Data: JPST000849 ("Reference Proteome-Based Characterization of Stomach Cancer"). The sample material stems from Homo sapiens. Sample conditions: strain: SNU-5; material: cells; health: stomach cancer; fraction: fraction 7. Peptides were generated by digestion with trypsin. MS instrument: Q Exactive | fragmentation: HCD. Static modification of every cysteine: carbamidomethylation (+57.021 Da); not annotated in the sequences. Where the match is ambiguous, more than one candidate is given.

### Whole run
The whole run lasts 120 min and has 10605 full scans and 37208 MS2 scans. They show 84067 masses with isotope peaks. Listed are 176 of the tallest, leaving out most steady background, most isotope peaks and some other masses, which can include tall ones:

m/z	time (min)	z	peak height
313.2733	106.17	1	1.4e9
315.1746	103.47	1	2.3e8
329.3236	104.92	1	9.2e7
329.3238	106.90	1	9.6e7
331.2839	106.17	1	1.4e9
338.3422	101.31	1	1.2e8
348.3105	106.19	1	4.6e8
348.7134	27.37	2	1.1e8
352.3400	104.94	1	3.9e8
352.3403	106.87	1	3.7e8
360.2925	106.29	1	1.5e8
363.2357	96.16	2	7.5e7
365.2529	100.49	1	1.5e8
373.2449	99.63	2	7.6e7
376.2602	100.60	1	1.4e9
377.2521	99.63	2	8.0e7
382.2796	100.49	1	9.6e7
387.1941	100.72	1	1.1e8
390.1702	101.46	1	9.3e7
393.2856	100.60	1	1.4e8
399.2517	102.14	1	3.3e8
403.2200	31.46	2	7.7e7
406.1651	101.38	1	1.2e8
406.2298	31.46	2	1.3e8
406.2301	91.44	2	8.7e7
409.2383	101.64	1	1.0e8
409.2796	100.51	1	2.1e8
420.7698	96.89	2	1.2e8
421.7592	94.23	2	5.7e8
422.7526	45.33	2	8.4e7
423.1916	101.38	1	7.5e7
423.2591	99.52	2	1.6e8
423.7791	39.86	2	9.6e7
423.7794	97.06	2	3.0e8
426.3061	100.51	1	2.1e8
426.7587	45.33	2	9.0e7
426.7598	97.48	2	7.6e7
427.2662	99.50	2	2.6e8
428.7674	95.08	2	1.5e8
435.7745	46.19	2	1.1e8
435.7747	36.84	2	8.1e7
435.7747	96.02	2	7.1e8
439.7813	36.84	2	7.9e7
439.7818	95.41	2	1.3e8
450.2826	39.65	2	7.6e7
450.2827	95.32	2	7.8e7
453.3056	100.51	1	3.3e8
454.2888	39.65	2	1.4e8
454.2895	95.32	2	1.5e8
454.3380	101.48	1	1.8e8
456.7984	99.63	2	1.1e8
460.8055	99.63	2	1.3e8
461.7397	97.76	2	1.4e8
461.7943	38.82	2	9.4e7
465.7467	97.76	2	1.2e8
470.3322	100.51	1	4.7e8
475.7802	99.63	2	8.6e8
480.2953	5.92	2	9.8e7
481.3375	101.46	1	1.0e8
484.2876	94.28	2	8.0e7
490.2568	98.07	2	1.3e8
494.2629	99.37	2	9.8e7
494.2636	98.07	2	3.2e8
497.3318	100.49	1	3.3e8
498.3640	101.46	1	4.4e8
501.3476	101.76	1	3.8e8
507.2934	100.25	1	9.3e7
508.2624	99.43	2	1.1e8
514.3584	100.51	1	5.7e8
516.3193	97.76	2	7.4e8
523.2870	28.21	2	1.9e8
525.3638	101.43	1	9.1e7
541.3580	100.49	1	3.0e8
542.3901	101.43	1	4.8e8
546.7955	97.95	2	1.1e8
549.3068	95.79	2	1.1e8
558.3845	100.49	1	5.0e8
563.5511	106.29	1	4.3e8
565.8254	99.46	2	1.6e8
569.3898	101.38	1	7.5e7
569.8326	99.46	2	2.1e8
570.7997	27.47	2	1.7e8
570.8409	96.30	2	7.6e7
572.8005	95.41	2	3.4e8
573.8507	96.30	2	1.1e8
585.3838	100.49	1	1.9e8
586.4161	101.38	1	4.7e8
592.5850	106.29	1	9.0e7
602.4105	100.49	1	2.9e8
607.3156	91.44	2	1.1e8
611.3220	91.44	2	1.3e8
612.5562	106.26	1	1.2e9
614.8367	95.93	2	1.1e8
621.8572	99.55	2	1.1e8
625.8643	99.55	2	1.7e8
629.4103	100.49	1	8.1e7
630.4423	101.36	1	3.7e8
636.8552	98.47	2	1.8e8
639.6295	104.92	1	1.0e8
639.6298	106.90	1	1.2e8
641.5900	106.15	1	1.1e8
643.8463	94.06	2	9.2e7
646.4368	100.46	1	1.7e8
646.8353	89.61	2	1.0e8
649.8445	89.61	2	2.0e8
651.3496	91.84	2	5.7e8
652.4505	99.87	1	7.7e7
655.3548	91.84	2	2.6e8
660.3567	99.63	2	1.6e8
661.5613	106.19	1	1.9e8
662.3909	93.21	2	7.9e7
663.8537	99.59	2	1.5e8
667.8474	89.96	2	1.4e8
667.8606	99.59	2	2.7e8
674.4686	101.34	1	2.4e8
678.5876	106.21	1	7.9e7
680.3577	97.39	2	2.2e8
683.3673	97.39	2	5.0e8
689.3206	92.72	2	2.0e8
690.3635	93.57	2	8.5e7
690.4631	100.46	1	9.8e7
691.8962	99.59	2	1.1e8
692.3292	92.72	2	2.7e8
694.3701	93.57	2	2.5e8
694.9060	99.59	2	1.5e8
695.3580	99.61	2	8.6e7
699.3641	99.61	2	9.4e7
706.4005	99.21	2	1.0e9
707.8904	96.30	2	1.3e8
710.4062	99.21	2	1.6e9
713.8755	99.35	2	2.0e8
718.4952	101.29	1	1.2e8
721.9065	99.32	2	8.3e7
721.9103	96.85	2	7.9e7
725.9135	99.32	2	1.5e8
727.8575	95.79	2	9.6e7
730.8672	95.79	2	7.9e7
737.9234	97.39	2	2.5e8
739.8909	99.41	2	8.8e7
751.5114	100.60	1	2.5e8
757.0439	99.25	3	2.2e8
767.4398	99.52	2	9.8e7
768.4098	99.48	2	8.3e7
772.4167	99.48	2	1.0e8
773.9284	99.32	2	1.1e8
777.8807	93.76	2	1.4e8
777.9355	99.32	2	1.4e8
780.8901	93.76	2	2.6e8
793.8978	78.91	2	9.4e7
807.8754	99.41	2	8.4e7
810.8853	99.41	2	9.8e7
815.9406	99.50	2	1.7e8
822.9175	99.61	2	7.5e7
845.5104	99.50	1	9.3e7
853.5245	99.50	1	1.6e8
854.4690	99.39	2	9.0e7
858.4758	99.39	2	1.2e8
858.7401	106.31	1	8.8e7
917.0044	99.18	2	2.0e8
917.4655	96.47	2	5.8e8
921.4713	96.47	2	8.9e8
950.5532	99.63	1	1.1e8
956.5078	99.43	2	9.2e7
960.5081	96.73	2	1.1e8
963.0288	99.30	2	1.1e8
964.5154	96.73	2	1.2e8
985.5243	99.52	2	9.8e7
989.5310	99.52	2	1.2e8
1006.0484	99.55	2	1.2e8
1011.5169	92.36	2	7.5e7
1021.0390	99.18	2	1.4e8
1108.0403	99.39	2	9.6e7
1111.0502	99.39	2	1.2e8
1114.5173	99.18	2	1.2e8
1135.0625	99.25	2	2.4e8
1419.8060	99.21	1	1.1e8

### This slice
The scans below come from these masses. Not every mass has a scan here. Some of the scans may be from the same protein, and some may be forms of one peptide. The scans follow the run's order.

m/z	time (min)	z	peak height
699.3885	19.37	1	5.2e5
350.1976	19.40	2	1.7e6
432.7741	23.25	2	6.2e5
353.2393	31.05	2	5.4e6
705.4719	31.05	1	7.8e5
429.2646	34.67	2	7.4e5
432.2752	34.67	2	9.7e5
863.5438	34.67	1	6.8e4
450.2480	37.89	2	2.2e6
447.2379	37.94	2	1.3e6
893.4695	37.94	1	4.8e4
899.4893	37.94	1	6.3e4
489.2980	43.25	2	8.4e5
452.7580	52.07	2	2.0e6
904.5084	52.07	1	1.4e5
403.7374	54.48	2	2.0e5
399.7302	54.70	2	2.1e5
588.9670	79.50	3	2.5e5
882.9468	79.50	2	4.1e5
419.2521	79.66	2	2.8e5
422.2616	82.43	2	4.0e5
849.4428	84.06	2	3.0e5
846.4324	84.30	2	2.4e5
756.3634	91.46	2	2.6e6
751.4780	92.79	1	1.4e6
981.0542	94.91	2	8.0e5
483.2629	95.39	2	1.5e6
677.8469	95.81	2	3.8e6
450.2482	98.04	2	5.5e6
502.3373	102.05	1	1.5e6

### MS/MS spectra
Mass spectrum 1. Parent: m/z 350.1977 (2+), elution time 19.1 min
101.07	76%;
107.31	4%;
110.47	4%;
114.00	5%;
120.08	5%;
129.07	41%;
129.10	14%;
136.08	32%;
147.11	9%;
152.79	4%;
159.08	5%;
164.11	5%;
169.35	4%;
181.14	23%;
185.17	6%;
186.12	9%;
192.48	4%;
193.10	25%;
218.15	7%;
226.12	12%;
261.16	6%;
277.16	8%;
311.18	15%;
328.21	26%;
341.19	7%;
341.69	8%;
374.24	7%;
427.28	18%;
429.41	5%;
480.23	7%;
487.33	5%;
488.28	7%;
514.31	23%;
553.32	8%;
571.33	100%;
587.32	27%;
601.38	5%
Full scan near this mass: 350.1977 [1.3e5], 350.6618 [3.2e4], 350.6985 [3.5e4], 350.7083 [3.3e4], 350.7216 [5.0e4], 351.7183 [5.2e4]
Peaks accounted for:
y1 181.14
y2 328.21
y3 427.28
y4 514.31
y5 571.33
b2 129.07
y1-NH3 164.11
y2-NH3 311.18
y5-H2O 553.32
y5-H2O^2 277.16
a2 101.07
prec-H2O^2 341.19
immonium F 120.08
Match: GAGSVFR[Label:13C(6)]
Probability: 99%
Not ruled out: none

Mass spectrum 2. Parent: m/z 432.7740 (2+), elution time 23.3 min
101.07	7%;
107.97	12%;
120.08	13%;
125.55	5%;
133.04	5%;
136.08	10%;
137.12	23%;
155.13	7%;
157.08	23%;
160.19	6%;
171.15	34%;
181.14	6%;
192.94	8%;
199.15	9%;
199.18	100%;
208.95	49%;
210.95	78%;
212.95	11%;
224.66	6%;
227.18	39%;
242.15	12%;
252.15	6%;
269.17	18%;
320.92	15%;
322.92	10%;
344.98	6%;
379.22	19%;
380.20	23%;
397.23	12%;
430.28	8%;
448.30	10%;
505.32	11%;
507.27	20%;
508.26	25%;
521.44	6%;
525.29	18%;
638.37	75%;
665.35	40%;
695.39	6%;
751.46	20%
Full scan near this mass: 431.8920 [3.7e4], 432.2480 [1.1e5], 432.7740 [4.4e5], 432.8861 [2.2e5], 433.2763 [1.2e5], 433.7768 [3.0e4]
Peaks accounted for:
y1 155.13
y2 269.17
y3 397.23
y4 525.29
y5 638.37
y6 751.46
b2 227.18
y1-H2O 137.12
y2-NH3 252.15
y3-H2O 379.22
y3-NH3 380.20
y4-NH3 508.26
a2 199.18
int IQ 242.15
immonium Q 101.07
Match: LLIQQNK[Label:13C(6)15N(2)]
Probability: 95%
Not ruled out: none

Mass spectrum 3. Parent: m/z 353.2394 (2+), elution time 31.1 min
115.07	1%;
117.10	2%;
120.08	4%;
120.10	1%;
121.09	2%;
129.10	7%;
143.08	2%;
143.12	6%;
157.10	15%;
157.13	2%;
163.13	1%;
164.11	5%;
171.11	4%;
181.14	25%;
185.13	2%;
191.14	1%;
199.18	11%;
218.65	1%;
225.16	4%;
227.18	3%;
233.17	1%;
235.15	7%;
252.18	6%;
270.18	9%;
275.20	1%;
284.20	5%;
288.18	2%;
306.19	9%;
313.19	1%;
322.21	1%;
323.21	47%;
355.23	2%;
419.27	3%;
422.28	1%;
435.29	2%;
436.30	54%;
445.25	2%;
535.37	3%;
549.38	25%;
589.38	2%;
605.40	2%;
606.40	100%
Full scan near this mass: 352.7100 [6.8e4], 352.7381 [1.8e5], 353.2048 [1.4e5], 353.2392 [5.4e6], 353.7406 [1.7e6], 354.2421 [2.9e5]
Peaks accounted for:
y1 181.14
y2 252.18
y3 323.21
y4 436.30
y4^2 218.65
y5 549.38
y5^2 275.20
y6 606.40
b2 157.10
b3 270.18
y1-H2O 163.13
y1-NH3 164.11
y2-NH3 235.15
y3-NH3 306.19
y4-NH3 419.27
y6-NH3 589.38
a2 129.10
int AA 143.08
int GL-CO 143.12
int IA-CO 157.13
int GL 171.11
int IA 185.13
int LI-CO 199.18
int LI 227.18
int GLI 284.20
int GLIA 355.23
Match: VGLIAAR[Label:13C(6)]
Probability: 99%
Not ruled out: none

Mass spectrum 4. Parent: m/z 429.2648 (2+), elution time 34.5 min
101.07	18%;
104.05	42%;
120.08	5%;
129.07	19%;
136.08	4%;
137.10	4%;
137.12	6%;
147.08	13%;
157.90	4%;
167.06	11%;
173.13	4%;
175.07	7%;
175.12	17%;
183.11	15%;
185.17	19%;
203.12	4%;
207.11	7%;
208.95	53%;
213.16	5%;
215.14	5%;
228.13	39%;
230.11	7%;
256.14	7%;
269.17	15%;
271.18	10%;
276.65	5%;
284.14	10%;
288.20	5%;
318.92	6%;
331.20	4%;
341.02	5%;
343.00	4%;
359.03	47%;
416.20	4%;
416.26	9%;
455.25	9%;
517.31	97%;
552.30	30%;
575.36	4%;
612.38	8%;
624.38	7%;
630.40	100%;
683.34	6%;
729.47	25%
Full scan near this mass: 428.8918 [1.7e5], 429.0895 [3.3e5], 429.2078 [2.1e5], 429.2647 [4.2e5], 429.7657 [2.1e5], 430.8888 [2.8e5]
Peaks accounted for:
y1 175.12
y2 288.20
y3 416.26
y4 517.31
y5 630.40
y6 729.47
b2 129.07
b3 228.13
y2-NH3 271.18
y5-H2O 612.38
a2 101.07
int VI-CO 185.17
int VI 213.16
int IT 215.14
int TQ 230.11
Match: GAVITQIR
Probability: 99%
Not ruled out: none

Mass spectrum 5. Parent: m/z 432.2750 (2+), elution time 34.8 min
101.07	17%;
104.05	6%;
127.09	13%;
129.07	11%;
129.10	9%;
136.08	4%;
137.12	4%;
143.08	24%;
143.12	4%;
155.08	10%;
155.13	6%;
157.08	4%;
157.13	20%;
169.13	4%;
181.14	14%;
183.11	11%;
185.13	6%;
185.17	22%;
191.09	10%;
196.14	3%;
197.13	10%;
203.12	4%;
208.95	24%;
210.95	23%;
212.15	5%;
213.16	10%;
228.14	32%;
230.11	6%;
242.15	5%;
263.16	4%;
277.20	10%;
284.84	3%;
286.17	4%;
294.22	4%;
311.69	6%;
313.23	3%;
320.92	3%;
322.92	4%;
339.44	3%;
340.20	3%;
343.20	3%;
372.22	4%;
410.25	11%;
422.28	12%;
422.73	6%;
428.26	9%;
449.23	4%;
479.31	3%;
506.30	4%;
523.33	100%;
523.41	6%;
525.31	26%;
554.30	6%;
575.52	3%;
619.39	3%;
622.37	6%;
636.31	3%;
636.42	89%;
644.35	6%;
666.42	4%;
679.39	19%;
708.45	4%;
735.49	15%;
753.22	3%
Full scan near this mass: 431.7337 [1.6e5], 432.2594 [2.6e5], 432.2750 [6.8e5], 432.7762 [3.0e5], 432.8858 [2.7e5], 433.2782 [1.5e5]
Relative to scan 4, the neutral mass is about 6.02 Da heavier. The peaks in common include scan 4's b2 and b3. Moved by the same mass: that scan's y1 to 181.14, y2 to 294.22, y3 to 422.28, y4 to 523.33, y5 to 636.42.
Peaks accounted for:
y1 181.14
y2 294.22
y3 422.28
y4 523.33
y5 636.42
y6 735.49
b2 129.07
b3 228.14
y2-NH3 277.20
y4-NH3 506.30
y5-NH3 619.39
a2 101.07
int VI-CO 185.17
int VI 213.16
int TQ 230.11
int QI 242.15
int ITQ 343.20
Match: GAVITQIR[Label:13C(6)]
Probability: 99%
Not ruled out: none

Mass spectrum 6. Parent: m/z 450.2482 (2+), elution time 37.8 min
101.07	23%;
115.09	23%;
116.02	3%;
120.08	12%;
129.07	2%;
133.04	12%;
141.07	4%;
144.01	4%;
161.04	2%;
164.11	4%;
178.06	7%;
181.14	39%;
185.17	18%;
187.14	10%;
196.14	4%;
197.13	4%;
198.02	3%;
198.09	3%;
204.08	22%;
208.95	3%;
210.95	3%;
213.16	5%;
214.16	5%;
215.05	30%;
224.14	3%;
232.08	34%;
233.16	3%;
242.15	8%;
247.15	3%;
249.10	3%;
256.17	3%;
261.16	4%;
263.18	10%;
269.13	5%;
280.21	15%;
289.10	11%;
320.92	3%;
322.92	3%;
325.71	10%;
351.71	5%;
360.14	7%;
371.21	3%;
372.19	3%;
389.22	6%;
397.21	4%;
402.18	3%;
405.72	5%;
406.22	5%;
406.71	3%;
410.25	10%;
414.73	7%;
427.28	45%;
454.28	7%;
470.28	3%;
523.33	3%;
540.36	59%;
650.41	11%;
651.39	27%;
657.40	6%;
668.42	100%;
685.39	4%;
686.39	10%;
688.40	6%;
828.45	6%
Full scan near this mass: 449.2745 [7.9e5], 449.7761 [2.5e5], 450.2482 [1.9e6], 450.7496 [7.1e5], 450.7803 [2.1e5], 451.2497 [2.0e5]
Peaks accounted for:
y1 181.14
y2 280.21
y3 427.28
y4 540.36
y5 668.42
y6 828.45
y6^2 414.73
b2 232.08
b3 360.14
y1-NH3 164.11
y2-NH3 263.18
y3-NH3 410.25
y4-NH3 523.33
y5-NH3 651.39
y6-NH3^2 406.22
a2 204.08
int QI-CO 214.16
int IF-CO 233.16
int QI 242.15
int FV 247.15
int IF 261.16
int CQ 289.10
int QIF 389.22
int CQI 402.18
immonium Q 101.07
immonium F 120.08
immonium C(cam) 133.04
Match: ACQIFVR[Label:13C(6)]
Probability: 99%
Not ruled out: none

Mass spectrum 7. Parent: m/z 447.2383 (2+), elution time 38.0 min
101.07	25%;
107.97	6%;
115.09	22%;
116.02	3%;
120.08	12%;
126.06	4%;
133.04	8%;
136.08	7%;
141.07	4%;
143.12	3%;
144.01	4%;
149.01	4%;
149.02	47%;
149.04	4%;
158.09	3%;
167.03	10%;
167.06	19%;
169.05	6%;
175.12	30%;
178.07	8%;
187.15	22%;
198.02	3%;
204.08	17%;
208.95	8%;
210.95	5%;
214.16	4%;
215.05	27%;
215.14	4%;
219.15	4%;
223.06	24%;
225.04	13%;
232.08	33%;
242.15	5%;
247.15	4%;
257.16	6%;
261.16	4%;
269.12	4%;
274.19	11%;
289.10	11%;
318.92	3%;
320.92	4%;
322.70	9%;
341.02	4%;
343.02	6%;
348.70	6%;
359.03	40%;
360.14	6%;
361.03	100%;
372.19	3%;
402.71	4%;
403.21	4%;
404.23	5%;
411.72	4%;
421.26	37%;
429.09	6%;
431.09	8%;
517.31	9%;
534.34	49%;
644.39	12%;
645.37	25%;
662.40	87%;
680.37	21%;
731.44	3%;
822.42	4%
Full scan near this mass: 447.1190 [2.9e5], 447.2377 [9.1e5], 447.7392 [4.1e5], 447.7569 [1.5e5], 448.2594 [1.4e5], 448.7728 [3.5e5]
Compared with scan 6, the neutral mass is about 6.02 Da lighter. The peaks in common include that scan's b2 and b3. Moved by the same mass: that scan's y1 to 175.12, y2 to 274.19, y3 to 421.26, y4 to 534.34, y5 to 662.40.
Peaks accounted for:
y1 175.12
y2 274.19
y3 421.26
y4 534.34
y5 662.40
y6 822.42
y6^2 411.72
b2 232.08
b3 360.14
y1-NH3 158.09
y2-NH3 257.16
y3-NH3 404.23
y4-NH3 517.31
y5-NH3 645.37
y6-NH3^2 403.21
a2 204.08
immonium Q 101.07
immonium F 120.08
immonium C(cam) 133.04
Match: ACQIFVR
Probability: 99%
Not ruled out: none

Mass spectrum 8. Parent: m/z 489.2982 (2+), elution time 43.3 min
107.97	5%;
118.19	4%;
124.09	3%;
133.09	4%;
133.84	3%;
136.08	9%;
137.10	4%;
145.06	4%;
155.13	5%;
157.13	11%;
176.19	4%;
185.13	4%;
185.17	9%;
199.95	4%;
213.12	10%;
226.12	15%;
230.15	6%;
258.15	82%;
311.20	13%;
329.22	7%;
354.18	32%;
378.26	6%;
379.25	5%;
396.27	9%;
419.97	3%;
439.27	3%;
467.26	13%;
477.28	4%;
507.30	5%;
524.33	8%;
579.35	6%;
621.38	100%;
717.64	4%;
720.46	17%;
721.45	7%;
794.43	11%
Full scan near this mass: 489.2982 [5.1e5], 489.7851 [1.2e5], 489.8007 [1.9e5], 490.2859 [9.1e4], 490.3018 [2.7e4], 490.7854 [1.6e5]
Peaks accounted for:
y1 155.13
y3 396.27
y4 524.33
y5 621.38
y5^2 311.20
y6 720.46
b2 145.06
b3 258.15
y3-H2O 378.26
y3-NH3 379.25
y4-NH3 507.30
a3 230.15
int PQ 226.12
int PQQ 354.18
int PQQI 467.26
Match: SGLVPQQIK[Label:13C(6)15N(2)]
Probability: 99%
Not ruled out: none

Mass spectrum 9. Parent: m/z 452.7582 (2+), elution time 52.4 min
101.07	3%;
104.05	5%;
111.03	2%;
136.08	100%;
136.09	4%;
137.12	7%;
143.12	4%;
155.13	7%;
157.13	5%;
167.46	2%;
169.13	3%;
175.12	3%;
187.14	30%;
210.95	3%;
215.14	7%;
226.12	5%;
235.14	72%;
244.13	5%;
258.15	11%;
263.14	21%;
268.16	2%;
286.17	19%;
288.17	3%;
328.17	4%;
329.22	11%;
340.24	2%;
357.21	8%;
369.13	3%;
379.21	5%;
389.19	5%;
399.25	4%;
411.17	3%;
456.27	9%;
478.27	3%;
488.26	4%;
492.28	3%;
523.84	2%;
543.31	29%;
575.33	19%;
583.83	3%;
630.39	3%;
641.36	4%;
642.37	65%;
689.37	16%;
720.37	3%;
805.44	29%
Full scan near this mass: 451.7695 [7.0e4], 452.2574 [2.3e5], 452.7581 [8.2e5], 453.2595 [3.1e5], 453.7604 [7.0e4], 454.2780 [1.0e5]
Peaks accounted for:
y1 155.13
y2 286.17
y3 399.25
y4 456.27
y5 543.31
y6 642.37
y7 805.44
b2 263.14
y1-H2O 137.12
y2-H2O 268.16
a2 235.14
int VSG-H2O 226.12
int VSG 244.13
int SGL 258.15
int VSGL 357.21
int SGLM 389.19
immonium M 104.05
immonium Y 136.08
Match: VYVSGLMK[Label:13C(6)15N(2)]
Probability: 99%
Not ruled out: none

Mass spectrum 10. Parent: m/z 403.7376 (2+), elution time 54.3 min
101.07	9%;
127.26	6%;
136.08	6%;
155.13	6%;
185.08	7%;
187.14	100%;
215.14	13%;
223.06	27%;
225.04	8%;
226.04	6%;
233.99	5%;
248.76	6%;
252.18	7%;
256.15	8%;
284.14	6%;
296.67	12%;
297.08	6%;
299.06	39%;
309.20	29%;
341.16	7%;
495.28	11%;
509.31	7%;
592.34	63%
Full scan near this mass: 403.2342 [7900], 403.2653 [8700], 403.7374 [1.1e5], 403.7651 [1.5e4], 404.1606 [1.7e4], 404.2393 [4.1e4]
Peaks accounted for:
y1 155.13
y2 252.18
y3 309.20
y4 495.28
y5 592.34
y5^2 296.67
b2 215.14
a2 187.14
int PW-CO 256.15
int PW 284.14
int PWG 341.16
Match: TLPWGPK[Label:13C(6)15N(2)]
Probability: 99%
Not ruled out: none

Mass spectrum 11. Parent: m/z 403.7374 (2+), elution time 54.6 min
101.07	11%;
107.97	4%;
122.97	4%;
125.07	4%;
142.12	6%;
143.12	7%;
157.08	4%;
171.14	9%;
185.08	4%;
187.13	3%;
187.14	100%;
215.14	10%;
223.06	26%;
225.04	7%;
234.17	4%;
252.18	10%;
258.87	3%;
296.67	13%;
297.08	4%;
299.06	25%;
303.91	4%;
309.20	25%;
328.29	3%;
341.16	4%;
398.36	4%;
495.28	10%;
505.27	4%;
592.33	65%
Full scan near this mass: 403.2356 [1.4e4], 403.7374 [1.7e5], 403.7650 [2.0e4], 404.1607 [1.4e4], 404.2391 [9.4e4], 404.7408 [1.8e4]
Same precursor as scan 10 and at about the same time. Shared peaks include scan 10's b2, y2, y3, y4, y5 and y5^2.
Peaks accounted for:
y2 252.18
y3 309.20
y4 495.28
y5 592.33
y5^2 296.67
b2 215.14
y2-H2O 234.17
a2 187.14
int PWG 341.16
Match: TLPWGPK[Label:13C(6)15N(2)]
Probability: 98%
Not ruled out: none

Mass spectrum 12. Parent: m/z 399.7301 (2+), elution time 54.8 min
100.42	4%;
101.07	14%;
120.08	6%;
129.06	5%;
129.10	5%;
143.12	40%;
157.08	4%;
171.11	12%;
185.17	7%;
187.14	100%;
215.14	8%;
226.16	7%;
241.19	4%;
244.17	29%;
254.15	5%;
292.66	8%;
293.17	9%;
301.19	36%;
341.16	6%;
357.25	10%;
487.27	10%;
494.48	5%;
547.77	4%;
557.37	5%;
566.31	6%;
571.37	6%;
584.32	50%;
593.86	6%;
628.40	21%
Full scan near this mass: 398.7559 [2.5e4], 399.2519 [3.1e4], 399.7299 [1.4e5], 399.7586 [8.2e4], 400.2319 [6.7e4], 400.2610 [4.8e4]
Relative to scan 11, the neutral mass is about 8.01 Da lighter. Shared peaks include scan 11's b2. Moved by the same mass, divided by the ion's charge: scan 11's y2 to 244.17, y3 to 301.19, y4 to 487.27, y5 to 584.32, y5^2 to 292.66.
Peaks accounted for:
y2 244.17
y3 301.19
y4 487.27
y5 584.32
y5^2 292.66
b2 215.14
y1-H2O 129.10
y2-H2O 226.16
a2 187.14
int PWG 341.16
Match: TLPWGPK
Probability: 95%
Not ruled out: none

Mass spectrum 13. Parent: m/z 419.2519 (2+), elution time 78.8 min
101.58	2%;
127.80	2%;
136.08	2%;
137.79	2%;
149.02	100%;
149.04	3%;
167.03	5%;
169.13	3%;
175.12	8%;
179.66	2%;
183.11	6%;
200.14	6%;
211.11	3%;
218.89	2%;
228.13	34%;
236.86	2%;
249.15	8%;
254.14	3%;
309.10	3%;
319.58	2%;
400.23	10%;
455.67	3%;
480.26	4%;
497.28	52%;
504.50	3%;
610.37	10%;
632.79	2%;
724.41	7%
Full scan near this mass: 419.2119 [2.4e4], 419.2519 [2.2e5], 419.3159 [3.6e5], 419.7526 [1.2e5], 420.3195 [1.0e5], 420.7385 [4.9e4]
Peaks accounted for:
y1 175.12
y3 400.23
y4 497.28
y4^2 249.15
y5 610.37
y6 724.41
b2 228.13
y4-NH3 480.26
b2-NH3 211.11
a2 200.14
Match: INIPPQR
Probability: 98%
Not ruled out: none

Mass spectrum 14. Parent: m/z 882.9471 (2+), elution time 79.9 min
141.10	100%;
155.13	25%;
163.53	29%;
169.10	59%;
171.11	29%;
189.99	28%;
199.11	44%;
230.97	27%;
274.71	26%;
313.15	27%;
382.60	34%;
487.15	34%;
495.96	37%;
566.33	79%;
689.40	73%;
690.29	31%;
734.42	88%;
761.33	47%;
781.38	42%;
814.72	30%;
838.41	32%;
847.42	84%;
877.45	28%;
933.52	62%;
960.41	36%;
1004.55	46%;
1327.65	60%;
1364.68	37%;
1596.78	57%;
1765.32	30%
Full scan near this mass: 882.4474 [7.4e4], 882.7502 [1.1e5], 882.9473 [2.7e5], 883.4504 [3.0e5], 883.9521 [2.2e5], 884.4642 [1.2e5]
Peaks accounted for:
y1 155.13
y5 566.33
y7 734.42
y10 933.52
y11 1004.55
y13 1327.65
y16 1596.78
y17^2 847.42
b2 169.10
b7 761.33
b10 960.41
y17-H2O^2 838.41
a2 141.10
int PT-CO 171.11
int PT 199.11
int PPTACY 690.29
Match: APPTACYAGAAPAPSQVK[Label:13C(6)15N(2)]
Probability: 99%
Not ruled out: none

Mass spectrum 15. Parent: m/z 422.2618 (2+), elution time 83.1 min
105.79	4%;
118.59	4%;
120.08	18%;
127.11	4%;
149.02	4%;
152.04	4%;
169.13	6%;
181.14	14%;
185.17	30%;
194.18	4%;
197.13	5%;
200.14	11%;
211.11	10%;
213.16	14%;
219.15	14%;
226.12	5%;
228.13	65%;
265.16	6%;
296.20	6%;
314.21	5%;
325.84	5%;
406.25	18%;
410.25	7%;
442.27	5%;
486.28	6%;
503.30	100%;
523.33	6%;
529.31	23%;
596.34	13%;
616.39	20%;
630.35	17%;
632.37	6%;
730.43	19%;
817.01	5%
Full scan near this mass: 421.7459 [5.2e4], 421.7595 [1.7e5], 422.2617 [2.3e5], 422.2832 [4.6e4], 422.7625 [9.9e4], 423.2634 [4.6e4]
Compared with scan 13, the neutral mass is about 6.02 Da heavier. Recurring here: scan 13's b2. Shifted by that mass: that scan's y1 to 181.14, y3 to 406.25, y4 to 503.30, y5 to 616.39, y6 to 730.43.
Peaks accounted for:
y1 181.14
y3 406.25
y4 503.30
y5 616.39
y6 730.43
b2 228.13
y4-NH3 486.28
b2-NH3 211.11
a2 200.14
int PQ 226.12
Match: INIPPQR[Label:13C(6)]
Probability: 99%
Not ruled out: none

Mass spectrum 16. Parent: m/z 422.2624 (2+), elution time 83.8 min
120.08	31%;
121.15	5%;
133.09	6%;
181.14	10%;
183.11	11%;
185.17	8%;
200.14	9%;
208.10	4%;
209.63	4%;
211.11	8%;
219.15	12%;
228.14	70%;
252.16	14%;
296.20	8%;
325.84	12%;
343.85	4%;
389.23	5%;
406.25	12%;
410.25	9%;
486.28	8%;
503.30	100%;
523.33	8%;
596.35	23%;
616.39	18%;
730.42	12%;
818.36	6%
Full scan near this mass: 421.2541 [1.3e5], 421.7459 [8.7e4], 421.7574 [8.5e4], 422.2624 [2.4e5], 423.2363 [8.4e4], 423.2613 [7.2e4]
The same precursor as scan 15. The peaks in common include scan 15's b2, y1, y3, y4, y5 and y6.
Peaks accounted for:
y1 181.14
y3 406.25
y4 503.30
y4^2 252.16
y5 616.39
y6 730.42
b2 228.14
y3-NH3 389.23
y4-NH3 486.28
b2-NH3 211.11
a2 200.14
Match: INIPPQR[Label:13C(6)]
Probability: 99%
Not ruled out: none

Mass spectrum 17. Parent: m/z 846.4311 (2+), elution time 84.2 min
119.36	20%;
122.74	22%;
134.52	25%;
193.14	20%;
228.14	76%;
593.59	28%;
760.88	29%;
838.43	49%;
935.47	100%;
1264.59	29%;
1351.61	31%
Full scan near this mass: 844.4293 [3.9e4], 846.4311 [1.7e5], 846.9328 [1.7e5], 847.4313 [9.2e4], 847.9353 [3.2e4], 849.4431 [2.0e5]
Peaks accounted for:
y8 838.43
y9 935.47
y12 1264.59
b2 228.14
Match: VQISSQNPPPSPMPGR
Probability: 90%
Not ruled out: none

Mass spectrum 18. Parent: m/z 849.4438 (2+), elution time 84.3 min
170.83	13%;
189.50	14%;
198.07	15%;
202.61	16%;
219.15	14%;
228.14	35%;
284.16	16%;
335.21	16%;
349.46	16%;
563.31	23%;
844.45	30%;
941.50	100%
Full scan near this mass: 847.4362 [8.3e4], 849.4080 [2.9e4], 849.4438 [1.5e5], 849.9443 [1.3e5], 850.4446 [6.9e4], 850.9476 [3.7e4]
Compared with scan 17, the neutral mass is about 6.03 Da heavier. Shared peaks include that scan's b2. Shifted by that mass: that scan's y8 to 844.45, y9 to 941.50.
Peaks accounted for:
y3 335.21
y5 563.31
y8 844.45
y9 941.50
b2 228.14
Match: VQISSQNPPPSPMPGR[Label:13C(6)]
Probability: 90%
Not ruled out: none

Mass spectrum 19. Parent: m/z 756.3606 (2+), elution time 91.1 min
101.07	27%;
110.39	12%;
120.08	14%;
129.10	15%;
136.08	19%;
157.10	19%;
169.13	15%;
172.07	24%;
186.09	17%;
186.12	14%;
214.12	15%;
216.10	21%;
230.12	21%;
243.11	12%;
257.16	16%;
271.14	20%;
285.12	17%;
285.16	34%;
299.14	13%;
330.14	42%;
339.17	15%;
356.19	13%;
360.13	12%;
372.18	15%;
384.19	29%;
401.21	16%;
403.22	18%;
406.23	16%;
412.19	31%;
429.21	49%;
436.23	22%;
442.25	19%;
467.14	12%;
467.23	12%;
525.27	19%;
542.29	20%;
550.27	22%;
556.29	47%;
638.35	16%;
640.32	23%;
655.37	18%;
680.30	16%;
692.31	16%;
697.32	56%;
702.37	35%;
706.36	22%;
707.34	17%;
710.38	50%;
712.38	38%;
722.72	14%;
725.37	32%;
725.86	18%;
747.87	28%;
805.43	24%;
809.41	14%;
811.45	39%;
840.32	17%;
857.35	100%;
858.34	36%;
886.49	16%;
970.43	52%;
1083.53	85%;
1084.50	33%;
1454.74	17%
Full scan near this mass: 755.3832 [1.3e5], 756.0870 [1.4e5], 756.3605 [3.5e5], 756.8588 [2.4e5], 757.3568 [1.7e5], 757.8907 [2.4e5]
Peaks accounted for:
y3 372.18
y7 697.32
y8 857.35
y9 970.43
b3 216.10
b4 330.14
b5 429.21
b6 542.29
b7 655.37
b11 1083.53
y7-NH3 680.30
y8-NH3 840.32
b5-NH3 412.19
b6-NH3 525.27
b7-NH3 638.35
a5 401.21
int GAN 243.11
int ANV 285.16
Match: SGANVLICGPNGCGK[Label:13C(6)15N(2)]
Probability: 99%
Not ruled out: none

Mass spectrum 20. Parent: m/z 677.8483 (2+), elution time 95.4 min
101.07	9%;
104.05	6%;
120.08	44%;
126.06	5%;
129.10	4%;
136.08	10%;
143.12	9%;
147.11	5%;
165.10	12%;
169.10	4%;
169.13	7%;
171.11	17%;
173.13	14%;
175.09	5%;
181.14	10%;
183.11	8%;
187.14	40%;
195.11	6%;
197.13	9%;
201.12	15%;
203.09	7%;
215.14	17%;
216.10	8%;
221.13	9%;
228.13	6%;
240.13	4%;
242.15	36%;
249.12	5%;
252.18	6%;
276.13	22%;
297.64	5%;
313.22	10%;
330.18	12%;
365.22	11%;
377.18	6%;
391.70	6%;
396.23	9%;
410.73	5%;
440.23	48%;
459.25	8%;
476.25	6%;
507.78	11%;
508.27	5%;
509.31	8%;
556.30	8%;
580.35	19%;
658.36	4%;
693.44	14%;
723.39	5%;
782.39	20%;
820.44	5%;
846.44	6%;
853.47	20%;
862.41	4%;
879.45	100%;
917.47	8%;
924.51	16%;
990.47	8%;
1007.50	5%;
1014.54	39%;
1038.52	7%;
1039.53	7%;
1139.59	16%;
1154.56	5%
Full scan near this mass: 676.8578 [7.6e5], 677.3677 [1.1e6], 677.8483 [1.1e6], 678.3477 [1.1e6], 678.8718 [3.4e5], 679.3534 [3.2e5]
Peaks accounted for:
y1 181.14
y7 782.39
y7^2 391.70
y8 879.45
y8^2 440.23
y9 1007.50
y10 1154.56
b2 201.12
b4 476.25
b10 1014.54
y8-NH3 862.41
y9-NH3 990.47
b2-H2O 183.11
b3-H2O 330.18
a2 173.13
int IG-CO 143.12
int IG 171.11
int PP 195.11
int TF-CO 221.13
int TF 249.12
int FQ 276.13
int TFQ 377.18
immonium Q 101.07
immonium F 120.08
Match: VTFQPPSSIGCR[Label:13C(6)]
Probability: 99%
Not ruled out: none

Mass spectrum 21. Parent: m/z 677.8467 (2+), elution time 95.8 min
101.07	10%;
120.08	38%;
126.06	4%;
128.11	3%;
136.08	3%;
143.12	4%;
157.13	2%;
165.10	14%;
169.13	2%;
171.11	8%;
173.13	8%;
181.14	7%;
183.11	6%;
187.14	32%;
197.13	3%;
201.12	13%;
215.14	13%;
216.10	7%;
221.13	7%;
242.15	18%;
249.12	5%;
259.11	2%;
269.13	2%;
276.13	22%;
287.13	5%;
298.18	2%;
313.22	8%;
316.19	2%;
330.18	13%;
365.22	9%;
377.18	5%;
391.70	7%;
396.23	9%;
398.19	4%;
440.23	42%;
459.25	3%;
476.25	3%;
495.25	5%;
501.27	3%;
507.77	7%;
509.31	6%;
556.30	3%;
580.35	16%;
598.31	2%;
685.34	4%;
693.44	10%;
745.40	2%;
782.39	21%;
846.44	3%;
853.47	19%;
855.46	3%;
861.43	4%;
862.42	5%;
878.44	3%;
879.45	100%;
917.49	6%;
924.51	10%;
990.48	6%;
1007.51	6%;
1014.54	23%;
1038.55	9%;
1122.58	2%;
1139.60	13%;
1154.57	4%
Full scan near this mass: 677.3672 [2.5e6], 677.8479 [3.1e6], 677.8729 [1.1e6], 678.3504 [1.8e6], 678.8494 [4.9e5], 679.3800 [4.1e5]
Same precursor as scan 20 and at about the same time. The peaks in common include that scan's b10, y1, y7, y7^2, y8, y8^2, y9 and y10.
Peaks accounted for:
y1 181.14
y3 398.19
y5 598.31
y6 685.34
y7 782.39
y7^2 391.70
y8 879.45
y8^2 440.23
y9 1007.51
y10 1154.57
b2 201.12
b4 476.25
b10 1014.54
y8-H2O 861.43
y8-NH3 862.42
y9-NH3 990.48
y9-H2O^2 495.25
b2-H2O 183.11
b3-H2O 330.18
a2 173.13
int IG-CO 143.12
int IG 171.11
int TF-CO 221.13
int TF 249.12
int FQ 276.13
int TFQ 377.18
immonium Q 101.07
immonium F 120.08
Match: VTFQPPSSIGCR[Label:13C(6)]
Probability: 99%
Not ruled out: none

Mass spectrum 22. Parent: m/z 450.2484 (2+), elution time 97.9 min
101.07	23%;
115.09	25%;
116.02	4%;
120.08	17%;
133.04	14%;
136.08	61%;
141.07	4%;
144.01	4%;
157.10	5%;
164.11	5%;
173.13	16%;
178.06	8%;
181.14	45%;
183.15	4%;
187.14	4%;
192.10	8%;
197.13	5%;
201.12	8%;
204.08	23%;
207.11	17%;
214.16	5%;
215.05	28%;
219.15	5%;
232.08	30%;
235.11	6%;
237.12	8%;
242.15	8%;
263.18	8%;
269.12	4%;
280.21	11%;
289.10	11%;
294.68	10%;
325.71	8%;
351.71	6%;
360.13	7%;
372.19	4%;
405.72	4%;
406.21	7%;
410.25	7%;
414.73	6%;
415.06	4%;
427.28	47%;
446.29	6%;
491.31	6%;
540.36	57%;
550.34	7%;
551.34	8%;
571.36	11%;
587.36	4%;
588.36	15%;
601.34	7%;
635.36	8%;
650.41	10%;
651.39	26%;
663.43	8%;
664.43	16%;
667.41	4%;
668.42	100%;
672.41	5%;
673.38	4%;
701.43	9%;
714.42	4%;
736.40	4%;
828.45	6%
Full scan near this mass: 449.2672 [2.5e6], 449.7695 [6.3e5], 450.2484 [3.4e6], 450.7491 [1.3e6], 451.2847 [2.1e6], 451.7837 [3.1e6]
Same precursor as scan 6, but 60 min later. The peaks in common include scan 6's b3, y1, y2, y3, y4, y5, y6 and y6^2.
Peaks accounted for:
y1 181.14
y2 280.21
y3 427.28
y4 540.36
y5 668.42
y6 828.45
y6^2 414.73
b2 232.08
b3 360.13
y1-NH3 164.11
y2-NH3 263.18
y3-NH3 410.25
y5-NH3 651.39
y6-NH3^2 406.21
a2 204.08
int QI-CO 214.16
int QI 242.15
int CQ 289.10
immonium Q 101.07
immonium F 120.08
immonium C(cam) 133.04
Match: ACQIFVR[Label:13C(6)]
Probability: 99%
Not ruled out: none

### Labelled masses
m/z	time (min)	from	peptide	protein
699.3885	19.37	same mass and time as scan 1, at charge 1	GAGSVFR[Label:13C(6)]	RPL8
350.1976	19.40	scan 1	GAGSVFR[Label:13C(6)]	RPL8
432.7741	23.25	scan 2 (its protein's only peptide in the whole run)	LLIQQNK[Label:13C(6)15N(2)]	PLOD1 (or a close relative) (rests on one peptide)
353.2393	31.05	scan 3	VGLIAAR[Label:13C(6)]	RPL8
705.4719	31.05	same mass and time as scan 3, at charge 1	VGLIAAR[Label:13C(6)]	RPL8
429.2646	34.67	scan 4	GAVITQIR	HDLBP
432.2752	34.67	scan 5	GAVITQIR[Label:13C(6)]	HDLBP
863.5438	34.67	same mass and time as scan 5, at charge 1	GAVITQIR[Label:13C(6)]	HDLBP
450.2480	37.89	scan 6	ACQIFVR[Label:13C(6)]	HNRNPM
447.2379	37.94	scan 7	ACQIFVR	HNRNPM
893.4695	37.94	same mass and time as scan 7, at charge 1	ACQIFVR	HNRNPM
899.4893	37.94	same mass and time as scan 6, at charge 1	ACQIFVR[Label:13C(6)]	HNRNPM
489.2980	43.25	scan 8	SGLVPQQIK[Label:13C(6)15N(2)]	HDLBP
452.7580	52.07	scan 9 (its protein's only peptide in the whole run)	VYVSGLMK[Label:13C(6)15N(2)]	APMAP (rests on one peptide)
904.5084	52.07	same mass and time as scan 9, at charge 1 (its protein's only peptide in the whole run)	VYVSGLMK[Label:13C(6)15N(2)]	APMAP (rests on one peptide)
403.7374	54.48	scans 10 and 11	TLPWGPK[Label:13C(6)15N(2)]	HDLBP
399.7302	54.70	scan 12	TLPWGPK	HDLBP
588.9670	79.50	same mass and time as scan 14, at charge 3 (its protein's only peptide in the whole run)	APPTACYAGAAPAPSQVK[Label:13C(6)15N(2)]	CEBPB (rests on one peptide)
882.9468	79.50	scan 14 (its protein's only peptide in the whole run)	APPTACYAGAAPAPSQVK[Label:13C(6)15N(2)]	CEBPB (rests on one peptide)
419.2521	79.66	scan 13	INIPPQR	G3BP1
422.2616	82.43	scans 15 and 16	INIPPQR[Label:13C(6)]	G3BP1
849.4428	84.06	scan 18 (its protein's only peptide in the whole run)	VQISSQNPPPSPMPGR[Label:13C(6)]	TANC1 (rests on one peptide)
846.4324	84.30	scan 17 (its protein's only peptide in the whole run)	VQISSQNPPPSPMPGR	TANC1 (rests on one peptide)
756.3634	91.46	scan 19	SGANVLICGPNGCGK[Label:13C(6)15N(2)]	ABCD3
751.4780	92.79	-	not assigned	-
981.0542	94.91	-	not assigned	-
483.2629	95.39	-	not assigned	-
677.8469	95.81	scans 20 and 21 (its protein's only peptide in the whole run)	VTFQPPSSIGCR[Label:13C(6)]	SHTN1 (rests on one peptide)
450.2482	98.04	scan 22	ACQIFVR[Label:13C(6)]	HNRNPM
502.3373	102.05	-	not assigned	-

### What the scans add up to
- Scans 1 and 3: 2 peptides of Large ribosomal subunit protein uL2 (RPL8, P62917). These scans cover residues 11-17 and 235-241 of its 257 residues.
- Scans 4, 5, 8, 10, 11 and 12: 3 peptides of Vigilin (HDLBP, Q00341). These scans cover residues 17-25, 1072-1079 and 1261-1267 of its 1268 residues.